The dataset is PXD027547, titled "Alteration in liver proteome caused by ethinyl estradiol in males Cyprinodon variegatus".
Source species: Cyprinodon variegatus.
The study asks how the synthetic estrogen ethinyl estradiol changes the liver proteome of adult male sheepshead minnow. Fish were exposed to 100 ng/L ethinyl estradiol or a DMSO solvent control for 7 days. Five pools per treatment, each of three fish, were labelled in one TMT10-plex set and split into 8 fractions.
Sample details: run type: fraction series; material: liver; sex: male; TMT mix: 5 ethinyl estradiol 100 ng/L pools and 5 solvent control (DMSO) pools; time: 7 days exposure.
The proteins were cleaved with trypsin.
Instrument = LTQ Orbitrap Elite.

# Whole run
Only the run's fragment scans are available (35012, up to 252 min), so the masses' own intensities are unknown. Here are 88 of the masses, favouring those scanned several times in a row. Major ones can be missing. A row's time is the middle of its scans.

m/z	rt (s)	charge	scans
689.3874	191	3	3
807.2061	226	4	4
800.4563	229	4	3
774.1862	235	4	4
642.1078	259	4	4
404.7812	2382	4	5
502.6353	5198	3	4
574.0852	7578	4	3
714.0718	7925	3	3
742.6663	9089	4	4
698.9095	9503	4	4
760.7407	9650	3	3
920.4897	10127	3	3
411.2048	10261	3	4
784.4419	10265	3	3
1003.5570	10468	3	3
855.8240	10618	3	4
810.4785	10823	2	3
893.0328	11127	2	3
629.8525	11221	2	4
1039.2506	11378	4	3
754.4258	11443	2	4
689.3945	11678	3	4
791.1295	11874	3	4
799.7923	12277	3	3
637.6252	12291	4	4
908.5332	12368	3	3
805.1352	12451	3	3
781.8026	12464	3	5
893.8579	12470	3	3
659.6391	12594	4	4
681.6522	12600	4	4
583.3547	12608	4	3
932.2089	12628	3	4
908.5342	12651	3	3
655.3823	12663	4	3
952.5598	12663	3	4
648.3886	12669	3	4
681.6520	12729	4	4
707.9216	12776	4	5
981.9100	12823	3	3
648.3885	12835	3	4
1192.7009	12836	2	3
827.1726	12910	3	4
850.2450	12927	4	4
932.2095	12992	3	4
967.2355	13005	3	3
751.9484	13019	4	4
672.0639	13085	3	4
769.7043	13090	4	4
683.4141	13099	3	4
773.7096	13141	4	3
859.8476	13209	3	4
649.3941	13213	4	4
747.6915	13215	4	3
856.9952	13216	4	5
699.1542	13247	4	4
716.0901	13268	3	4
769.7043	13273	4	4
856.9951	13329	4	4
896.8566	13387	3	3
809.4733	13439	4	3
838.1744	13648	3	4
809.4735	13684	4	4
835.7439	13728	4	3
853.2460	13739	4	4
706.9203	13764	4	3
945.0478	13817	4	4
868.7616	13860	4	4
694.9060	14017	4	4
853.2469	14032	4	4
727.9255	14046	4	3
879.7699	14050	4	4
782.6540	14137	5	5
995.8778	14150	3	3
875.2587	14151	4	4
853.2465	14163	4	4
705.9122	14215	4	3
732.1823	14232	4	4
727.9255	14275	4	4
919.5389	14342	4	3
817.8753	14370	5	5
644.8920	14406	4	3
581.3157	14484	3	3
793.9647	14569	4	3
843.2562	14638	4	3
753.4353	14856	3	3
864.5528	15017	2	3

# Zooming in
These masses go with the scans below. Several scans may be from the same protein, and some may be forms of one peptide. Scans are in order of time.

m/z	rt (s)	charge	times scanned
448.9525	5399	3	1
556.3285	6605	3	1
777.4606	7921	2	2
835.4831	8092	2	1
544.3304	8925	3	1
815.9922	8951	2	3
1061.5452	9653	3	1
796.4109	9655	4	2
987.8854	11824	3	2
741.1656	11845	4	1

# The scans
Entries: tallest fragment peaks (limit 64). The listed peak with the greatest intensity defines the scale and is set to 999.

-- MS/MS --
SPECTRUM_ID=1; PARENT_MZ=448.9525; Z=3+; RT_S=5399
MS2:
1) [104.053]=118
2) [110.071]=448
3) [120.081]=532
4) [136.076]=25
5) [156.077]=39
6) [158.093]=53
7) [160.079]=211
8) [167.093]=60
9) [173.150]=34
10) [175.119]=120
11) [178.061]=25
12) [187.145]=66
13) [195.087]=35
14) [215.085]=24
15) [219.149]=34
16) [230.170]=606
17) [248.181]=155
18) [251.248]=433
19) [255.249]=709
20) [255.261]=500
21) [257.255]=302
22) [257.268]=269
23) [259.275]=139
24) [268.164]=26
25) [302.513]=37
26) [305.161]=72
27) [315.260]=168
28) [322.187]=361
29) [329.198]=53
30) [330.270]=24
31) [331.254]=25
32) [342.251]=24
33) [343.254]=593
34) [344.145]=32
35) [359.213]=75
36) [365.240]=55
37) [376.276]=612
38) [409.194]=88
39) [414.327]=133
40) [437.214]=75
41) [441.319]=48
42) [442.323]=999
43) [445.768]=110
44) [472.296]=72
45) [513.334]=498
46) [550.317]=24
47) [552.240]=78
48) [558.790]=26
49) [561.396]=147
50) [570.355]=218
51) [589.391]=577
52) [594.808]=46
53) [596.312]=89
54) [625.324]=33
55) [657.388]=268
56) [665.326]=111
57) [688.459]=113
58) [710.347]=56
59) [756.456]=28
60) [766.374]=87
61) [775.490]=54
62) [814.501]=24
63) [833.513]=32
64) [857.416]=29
Candidate peptides:
1. [TMT6plex]-LVFVSGHK[TMT6plex]: 99%
Fragment annotation:
y1 376.276
y2 513.334
y3 570.355
y4 657.388
y4^2 329.198
y5 756.456
b1 343.254
b2 442.323
b3 589.391
b4 688.459
b5 775.490
b6-18 814.501
a1 315.260
a2 414.327
a3 561.396
internal-GH-28 167.093
internal-GH 195.087
immonium H 110.071
immonium F 120.081
whole tag 230.170

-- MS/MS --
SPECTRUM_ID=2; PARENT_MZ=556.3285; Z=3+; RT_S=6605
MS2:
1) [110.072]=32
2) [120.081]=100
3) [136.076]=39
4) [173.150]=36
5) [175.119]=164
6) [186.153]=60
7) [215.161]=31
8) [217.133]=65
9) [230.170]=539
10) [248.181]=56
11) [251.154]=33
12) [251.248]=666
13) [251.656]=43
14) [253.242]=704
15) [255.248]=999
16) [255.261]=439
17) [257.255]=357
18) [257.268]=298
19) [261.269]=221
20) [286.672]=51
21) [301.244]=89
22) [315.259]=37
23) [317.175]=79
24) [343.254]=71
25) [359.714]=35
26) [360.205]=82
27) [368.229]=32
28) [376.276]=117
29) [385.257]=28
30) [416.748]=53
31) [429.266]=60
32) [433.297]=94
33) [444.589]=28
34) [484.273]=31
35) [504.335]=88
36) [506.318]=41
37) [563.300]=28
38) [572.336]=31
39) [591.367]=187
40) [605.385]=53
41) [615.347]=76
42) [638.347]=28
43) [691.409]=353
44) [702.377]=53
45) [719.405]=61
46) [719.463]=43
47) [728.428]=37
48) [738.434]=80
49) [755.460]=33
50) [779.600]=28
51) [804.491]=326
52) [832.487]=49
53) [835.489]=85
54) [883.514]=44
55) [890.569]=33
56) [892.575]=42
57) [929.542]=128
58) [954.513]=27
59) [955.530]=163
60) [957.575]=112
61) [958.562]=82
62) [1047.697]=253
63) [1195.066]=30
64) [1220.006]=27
Candidate peptides:
1. [TMT6plex]-RDAFLPFSAGK[TMT6plex]: 99%
Fragment annotation:
y1 376.276
y2 433.297
y3 504.335
y4 591.367
y5 738.434
y6 835.489
b2^2 251.154
b3 572.336
b3^2 286.672
b4 719.405
b4^2 360.205
b5 832.487
b5^2 416.748
b6 929.542
b2-17 484.273
b4-17 702.377
a4 691.409
a5 804.491
immonium F 120.081
whole tag 230.170

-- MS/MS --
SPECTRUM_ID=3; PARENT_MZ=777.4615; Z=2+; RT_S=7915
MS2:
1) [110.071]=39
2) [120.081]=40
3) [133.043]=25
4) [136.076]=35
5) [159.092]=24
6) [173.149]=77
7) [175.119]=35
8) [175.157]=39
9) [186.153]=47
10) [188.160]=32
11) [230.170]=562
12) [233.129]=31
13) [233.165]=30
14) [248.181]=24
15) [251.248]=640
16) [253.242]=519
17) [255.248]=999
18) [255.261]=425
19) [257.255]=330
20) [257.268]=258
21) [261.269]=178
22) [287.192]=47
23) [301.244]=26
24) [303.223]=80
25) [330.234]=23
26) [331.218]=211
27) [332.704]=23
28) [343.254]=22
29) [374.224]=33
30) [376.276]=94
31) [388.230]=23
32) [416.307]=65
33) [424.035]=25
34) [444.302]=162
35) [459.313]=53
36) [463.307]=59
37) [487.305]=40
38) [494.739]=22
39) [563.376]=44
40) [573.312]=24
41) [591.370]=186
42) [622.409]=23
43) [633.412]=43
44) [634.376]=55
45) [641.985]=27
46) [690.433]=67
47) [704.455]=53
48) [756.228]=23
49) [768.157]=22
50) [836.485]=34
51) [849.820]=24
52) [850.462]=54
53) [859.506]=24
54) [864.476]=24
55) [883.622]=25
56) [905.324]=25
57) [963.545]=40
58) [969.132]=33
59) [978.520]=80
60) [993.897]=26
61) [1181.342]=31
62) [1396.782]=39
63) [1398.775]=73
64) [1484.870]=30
Candidate peptides:
1. [TMT6plex]-TLFLC[Carbamidomethyl]GGLSK[TMT6plex]: 99%
Fragment annotation:
y1 376.276
y2 463.307
y4 633.412
y5 690.433
y6 850.462
y7 963.545
b1 331.218
b2 444.302
b3 591.370
b4 704.455
b5 864.476
b7 978.520
a1 303.223
a2 416.307
a3 563.376
a5 836.485
immonium F 120.081
immonium C(cam) 133.043
whole tag 230.170

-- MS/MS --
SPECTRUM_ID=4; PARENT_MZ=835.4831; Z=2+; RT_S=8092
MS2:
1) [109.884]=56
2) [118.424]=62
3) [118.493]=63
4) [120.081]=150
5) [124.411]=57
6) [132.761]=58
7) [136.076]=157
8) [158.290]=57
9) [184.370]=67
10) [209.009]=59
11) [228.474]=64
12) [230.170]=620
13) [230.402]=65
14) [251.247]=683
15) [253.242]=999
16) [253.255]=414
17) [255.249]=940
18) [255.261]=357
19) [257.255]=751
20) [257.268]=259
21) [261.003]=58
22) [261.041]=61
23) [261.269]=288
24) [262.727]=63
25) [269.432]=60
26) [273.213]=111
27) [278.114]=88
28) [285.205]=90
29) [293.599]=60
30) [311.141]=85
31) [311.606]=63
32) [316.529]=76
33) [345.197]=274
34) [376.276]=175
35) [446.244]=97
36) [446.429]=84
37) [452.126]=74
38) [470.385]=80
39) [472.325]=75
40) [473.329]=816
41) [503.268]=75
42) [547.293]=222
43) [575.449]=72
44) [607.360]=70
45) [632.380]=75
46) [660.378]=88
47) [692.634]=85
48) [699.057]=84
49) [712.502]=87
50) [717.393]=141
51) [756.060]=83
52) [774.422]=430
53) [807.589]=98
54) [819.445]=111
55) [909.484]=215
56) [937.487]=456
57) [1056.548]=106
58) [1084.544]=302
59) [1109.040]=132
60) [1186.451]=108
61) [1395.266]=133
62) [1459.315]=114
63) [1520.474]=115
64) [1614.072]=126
Candidate peptides:
1. [TMT6plex]-DTTLGGYFIPK[TMT6plex]: 99%
Fragment annotation:
y1 376.276
y2 473.329
b1 345.197
b2 446.244
b3 547.293
b4 660.378
b5 717.393
b6 774.422
b7 937.487
b8 1084.544
a4 632.380
a7 909.484
internal-GGY 278.114
immonium F 120.081
immonium Y 136.076
whole tag 230.170

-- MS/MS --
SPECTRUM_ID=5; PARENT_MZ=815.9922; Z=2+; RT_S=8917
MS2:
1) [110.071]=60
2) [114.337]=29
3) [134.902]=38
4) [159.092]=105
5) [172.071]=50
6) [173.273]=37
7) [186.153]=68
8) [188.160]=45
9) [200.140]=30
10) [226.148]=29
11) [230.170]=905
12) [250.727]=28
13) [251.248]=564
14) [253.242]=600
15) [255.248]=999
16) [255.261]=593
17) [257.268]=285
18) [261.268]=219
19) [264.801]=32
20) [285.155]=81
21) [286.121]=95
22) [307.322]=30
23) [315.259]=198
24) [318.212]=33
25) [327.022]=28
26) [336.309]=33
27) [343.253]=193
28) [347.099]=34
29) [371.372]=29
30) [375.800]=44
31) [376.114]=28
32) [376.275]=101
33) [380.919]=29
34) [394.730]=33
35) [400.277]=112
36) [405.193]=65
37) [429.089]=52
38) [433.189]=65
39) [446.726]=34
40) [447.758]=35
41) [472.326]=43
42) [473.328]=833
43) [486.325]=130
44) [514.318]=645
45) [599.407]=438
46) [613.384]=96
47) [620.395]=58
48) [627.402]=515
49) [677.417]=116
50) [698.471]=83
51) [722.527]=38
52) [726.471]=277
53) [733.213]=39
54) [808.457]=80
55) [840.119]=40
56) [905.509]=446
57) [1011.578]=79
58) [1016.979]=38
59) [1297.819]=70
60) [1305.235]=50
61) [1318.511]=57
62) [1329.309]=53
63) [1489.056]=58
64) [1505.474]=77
Candidate peptides:
1. [TMT6plex]-IGNIVPMGFPK[TMT6plex]: 99%
Fragment annotation:
y1 376.275
y2 473.328
y3 620.395
y4 677.417
y5 808.457
y6 905.509
b1 343.253
b2 400.277
b3 514.318
b4 627.402
b5 726.471
b8 1011.578
a1 315.259
a3 486.325
a4 599.407
a5 698.471
internal-GNI 285.155
internal-PMG 286.121
internal-PMGF 433.189
whole tag 230.170

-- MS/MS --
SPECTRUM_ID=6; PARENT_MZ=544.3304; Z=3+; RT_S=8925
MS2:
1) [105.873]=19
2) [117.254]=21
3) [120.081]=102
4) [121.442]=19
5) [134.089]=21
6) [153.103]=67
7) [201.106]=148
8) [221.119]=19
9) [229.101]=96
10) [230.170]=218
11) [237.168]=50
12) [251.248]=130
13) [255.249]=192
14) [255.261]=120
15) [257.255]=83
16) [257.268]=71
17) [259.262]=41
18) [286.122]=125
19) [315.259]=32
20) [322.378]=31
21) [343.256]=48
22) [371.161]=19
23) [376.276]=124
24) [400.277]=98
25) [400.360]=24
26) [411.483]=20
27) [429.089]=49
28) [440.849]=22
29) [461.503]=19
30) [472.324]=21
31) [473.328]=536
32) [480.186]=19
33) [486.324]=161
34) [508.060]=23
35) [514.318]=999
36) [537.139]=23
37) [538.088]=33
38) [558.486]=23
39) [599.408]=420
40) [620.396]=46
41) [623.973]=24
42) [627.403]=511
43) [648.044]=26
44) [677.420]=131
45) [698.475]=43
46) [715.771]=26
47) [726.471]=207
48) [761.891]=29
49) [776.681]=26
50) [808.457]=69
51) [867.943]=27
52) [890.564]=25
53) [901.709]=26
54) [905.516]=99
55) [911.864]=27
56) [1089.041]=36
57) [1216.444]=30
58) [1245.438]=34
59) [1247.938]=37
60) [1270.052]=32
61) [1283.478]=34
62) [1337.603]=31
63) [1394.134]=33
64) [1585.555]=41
The same neutral mass as scan 5, in a different charge state and at about the same time. The peaks in common include scan 5's b4, b5, y1, y2, y3, y4, y5 and y6.
Candidate peptides:
1. [TMT6plex]-IGNIVPMGFPK[TMT6plex]: 99%
Fragment annotation:
y1 376.276
y2 473.328
y2^2 237.168
y3 620.396
y4 677.420
y5 808.457
y6 905.516
b1 343.256
b2 400.277
b3 514.318
b4 627.403
b5 726.471
a1 315.259
a3 486.324
a4 599.408
a5 698.475
internal-PM-28 201.106
internal-PM 229.101
internal-PMG 286.122
immonium F 120.081
whole tag 230.170

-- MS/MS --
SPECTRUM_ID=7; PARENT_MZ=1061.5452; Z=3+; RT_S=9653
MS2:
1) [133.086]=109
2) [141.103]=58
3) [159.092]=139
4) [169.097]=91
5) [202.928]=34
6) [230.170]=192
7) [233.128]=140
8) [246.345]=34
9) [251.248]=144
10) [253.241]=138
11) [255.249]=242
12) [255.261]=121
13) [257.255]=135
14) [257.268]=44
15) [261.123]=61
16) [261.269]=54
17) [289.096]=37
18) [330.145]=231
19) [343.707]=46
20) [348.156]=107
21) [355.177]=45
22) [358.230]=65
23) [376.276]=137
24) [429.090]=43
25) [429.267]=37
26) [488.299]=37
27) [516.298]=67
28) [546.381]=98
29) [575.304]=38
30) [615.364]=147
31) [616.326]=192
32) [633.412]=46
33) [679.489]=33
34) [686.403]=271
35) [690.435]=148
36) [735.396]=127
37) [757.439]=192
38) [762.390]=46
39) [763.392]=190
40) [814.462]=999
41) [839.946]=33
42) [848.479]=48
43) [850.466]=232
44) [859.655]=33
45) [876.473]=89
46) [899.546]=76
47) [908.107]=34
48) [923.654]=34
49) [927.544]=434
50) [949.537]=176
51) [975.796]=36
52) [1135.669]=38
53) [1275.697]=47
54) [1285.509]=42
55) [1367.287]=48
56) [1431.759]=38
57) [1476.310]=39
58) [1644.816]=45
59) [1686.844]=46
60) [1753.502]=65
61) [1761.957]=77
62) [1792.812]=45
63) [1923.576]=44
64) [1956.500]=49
Candidate peptides:
1. [TMT6plex]-QASVAAGIPYSVPAWSC[Carbamidomethyl]QMVC[Carbamidomethyl]GSGLK[TMT6plex]: 99%
Fragment annotation:
y1 376.276
y3 546.381
y4 633.412
y5 690.435
y6 850.466
y7 949.537
b1 358.230
b2 429.267
b3 516.298
b4 615.364
b5 686.403
b6 757.439
b7 814.462
b8 927.544
a3 488.299
a8 899.546
internal-PA-28 141.103
internal-PA 169.097
internal-PY-28 233.128
internal-PY 261.123
internal-C[Carbamidomethyl]Q 289.096
internal-PYS-18 330.145
internal-PYS 348.156
internal-PAW 355.177
immonium W 159.092
whole tag 230.170

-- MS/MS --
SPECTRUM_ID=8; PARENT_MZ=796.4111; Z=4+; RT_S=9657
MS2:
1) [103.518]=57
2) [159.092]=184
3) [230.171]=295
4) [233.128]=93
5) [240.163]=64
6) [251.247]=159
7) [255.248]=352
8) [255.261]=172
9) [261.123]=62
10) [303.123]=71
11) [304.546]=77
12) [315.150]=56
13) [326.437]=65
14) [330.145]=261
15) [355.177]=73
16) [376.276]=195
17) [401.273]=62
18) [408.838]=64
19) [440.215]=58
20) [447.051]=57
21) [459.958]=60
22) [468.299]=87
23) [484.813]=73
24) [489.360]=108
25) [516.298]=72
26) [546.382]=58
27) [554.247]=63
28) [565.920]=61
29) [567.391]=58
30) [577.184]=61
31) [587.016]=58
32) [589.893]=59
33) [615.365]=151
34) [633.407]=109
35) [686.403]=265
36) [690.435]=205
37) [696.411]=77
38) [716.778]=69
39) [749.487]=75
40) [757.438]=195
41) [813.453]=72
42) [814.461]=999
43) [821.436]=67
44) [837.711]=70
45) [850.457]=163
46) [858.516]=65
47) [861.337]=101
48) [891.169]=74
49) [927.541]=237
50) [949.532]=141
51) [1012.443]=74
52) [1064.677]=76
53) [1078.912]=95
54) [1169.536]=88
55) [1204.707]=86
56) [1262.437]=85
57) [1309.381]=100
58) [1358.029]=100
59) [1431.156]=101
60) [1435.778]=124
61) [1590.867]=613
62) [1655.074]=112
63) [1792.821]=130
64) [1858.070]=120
Same neutral mass as scan 7, at another charge and at about the same time. Recurring here: scan 7's b7, b8, y1, y3, y4, y5, y6 and y7.
Candidate peptides:
1. [TMT6plex]-QASVAAGIPYSVPAWSC[Carbamidomethyl]QMVC[Carbamidomethyl]GSGLK[TMT6plex]: 99%
Fragment annotation:
y1 376.276
y2 489.360
y3 546.382
y4 633.407
y5 690.435
y6 850.457
y7 949.532
b3 516.298
b4 615.365
b5 686.403
b6 757.438
b7 814.461
b8 927.541
a2 401.273
internal-PAW 355.177
immonium W 159.092
whole tag 230.171

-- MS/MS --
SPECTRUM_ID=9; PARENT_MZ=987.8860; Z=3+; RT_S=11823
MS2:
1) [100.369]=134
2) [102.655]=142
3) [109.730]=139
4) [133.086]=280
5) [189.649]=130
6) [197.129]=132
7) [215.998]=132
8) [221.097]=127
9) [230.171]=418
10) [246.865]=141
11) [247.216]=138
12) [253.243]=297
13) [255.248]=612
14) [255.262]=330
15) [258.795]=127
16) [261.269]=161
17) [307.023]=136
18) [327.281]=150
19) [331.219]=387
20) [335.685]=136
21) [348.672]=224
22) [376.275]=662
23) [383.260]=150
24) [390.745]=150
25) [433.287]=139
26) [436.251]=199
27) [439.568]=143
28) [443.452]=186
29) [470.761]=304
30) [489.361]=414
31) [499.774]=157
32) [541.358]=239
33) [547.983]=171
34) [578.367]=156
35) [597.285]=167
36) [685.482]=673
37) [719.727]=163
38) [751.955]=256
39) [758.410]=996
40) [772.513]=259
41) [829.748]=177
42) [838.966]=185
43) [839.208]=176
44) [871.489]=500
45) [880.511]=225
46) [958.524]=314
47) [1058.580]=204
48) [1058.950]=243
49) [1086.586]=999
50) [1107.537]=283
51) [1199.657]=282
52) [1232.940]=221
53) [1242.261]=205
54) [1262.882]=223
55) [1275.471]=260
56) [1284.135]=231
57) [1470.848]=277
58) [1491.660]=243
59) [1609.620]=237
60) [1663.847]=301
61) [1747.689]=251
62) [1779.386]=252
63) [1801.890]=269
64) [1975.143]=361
Candidate peptides:
1. [TMT6plex]-TPIGC[Carbamidomethyl]LSGALSTLTLSDLC[Carbamidomethyl]SPVIK[TMT6plex]: 90%
Fragment annotation:
y1 376.275
y2 489.361
y4 685.482
y5 772.513
b1 331.219
b3 541.358
b5 758.410
b6 871.489
b7 958.524
b9 1086.586
b10 1199.657
whole tag 230.171

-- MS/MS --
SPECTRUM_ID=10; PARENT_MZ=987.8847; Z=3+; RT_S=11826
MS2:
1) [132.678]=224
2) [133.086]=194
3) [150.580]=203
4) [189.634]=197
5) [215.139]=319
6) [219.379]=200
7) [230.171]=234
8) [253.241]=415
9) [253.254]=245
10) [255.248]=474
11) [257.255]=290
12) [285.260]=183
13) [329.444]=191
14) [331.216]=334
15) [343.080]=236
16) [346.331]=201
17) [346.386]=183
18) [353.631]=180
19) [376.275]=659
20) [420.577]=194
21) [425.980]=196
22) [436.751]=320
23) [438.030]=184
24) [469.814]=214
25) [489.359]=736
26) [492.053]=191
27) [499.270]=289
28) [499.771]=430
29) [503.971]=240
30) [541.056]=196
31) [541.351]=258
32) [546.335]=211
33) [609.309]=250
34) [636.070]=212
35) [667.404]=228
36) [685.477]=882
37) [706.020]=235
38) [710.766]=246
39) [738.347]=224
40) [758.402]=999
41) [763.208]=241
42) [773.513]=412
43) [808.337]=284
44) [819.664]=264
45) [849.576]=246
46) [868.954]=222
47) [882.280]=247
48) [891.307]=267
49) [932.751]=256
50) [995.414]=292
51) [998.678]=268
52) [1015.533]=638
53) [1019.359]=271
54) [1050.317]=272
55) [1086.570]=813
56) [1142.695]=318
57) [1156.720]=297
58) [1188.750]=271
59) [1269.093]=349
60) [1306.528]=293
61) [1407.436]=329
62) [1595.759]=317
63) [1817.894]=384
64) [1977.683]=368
Same precursor as scan 9 and at about the same time. Recurring here: that scan's b1, b3, b5, b9, y1, y2 and y4.
Candidate peptides:
1. [TMT6plex]-TPIGC[Carbamidomethyl]LSGALSTLTLSDLC[Carbamidomethyl]SPVIK[TMT6plex]: 90%
Fragment annotation:
y1 376.275
y2 489.359
y4 685.477
b1 331.216
b3 541.351
b5 758.402
b8 1015.533
b9 1086.570
whole tag 230.171

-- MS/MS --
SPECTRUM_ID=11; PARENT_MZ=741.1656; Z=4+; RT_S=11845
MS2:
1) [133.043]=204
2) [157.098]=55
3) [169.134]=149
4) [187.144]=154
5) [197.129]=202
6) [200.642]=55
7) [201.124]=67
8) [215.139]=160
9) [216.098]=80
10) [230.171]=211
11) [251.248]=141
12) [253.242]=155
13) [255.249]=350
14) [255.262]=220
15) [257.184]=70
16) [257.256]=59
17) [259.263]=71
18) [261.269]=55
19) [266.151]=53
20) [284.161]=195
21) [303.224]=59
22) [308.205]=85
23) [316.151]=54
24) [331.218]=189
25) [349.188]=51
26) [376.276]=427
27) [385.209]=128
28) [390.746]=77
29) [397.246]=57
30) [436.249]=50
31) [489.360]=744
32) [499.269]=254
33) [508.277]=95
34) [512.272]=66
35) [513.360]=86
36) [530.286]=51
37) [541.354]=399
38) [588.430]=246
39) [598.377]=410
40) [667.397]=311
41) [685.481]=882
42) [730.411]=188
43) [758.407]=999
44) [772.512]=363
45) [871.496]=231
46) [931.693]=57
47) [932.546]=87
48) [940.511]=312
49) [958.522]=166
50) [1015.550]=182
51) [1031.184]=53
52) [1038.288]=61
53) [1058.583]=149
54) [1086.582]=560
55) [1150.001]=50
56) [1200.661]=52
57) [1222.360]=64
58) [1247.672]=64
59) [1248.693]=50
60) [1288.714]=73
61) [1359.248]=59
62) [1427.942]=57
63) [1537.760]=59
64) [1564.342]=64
Same neutral mass as scan 10, in a different charge state and at about the same time. The peaks in common include that scan's b1, b3, b5, b8, b9, y1, y2 and y4.
Candidate peptides:
1. [TMT6plex]-TPIGC[Carbamidomethyl]LSGALSTLTLSDLC[Carbamidomethyl]SPVIK[TMT6plex]: 99%
Fragment annotation:
y1 376.276
y2 489.360
y3 588.430
y4 685.481
y5 772.512
y6 932.546
b1 331.218
b3 541.354
b4 598.377
b5 758.407
b6 871.496
b7 958.522
b8 1015.550
b9 1086.582
b7-18 940.511
a1 303.224
a3 513.360
a5 730.411
a9 1058.583
internal-PV-28 169.134
internal-TL-28 187.144
internal-PV 197.129
internal-LS 201.124
internal-TL 215.139
internal-SGA 216.098
internal-SPV-18 266.151
internal-SPV 284.161
internal-LSD 316.151
internal-SPVI 397.246
immonium C(cam) 133.043
whole tag 230.171

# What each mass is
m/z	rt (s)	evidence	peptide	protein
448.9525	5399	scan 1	[TMT6plex]-LVFVSGHK[TMT6plex]	Cytochrome P450, family 2, subfamily AD, polypeptide 3 (A0A3Q2DMK4)
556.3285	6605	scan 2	[TMT6plex]-RDAFLPFSAGK[TMT6plex]	Cytochrome P450, family 2, subfamily AD, polypeptide 3 (A0A3Q2DMK4)
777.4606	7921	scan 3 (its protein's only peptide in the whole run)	[TMT6plex]-TLFLC[Carbamidomethyl]GGLSK[TMT6plex]	FGGY carbohydrate kinase domain-containing protein (A0A3Q2GJF6) (rests on one peptide)
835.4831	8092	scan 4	[TMT6plex]-DTTLGGYFIPK[TMT6plex]	Cytochrome P450, family 2, subfamily AD, polypeptide 3 (A0A3Q2DMK4)
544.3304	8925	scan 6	[TMT6plex]-IGNIVPMGFPK[TMT6plex]	Cytochrome P450, family 2, subfamily AD, polypeptide 3 (A0A3Q2DMK4)
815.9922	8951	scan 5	[TMT6plex]-IGNIVPMGFPK[TMT6plex]	Cytochrome P450, family 2, subfamily AD, polypeptide 3 (A0A3Q2DMK4)
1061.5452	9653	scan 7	[TMT6plex]-QASVAAGIPYSVPAWSC[Carbamidomethyl]QMVC[Carbamidomethyl]GSGLK[TMT6plex]	Acetyl-CoA acetyltransferase 2 (A0A3Q2DLV3)
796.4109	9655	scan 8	[TMT6plex]-QASVAAGIPYSVPAWSC[Carbamidomethyl]QMVC[Carbamidomethyl]GSGLK[TMT6plex]	Acetyl-CoA acetyltransferase 2 (A0A3Q2DLV3)
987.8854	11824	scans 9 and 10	[TMT6plex]-TPIGC[Carbamidomethyl]LSGALSTLTLSDLC[Carbamidomethyl]SPVIK[TMT6plex]	Acetyl-CoA acetyltransferase 2 (A0A3Q2DLV3)
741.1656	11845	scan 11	[TMT6plex]-TPIGC[Carbamidomethyl]LSGALSTLTLSDLC[Carbamidomethyl]SPVIK[TMT6plex]	Acetyl-CoA acetyltransferase 2 (A0A3Q2DLV3)

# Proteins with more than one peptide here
- Scans 1, 2, 4, 5 and 6: 4 peptides of Cytochrome P450, family 2, subfamily AD, polypeptide 3 (A0A3Q2DMK4). These scans cover residues 79-86, 363-373, 378-388 and 427-437 of its 493 residues.
- Scans 7, 8, 9, 10 and 11: 2 peptides of Acetyl-CoA acetyltransferase 2 (A0A3Q2DLV3). These scans cover residues 14-37 and 70-95 of its 438 residues.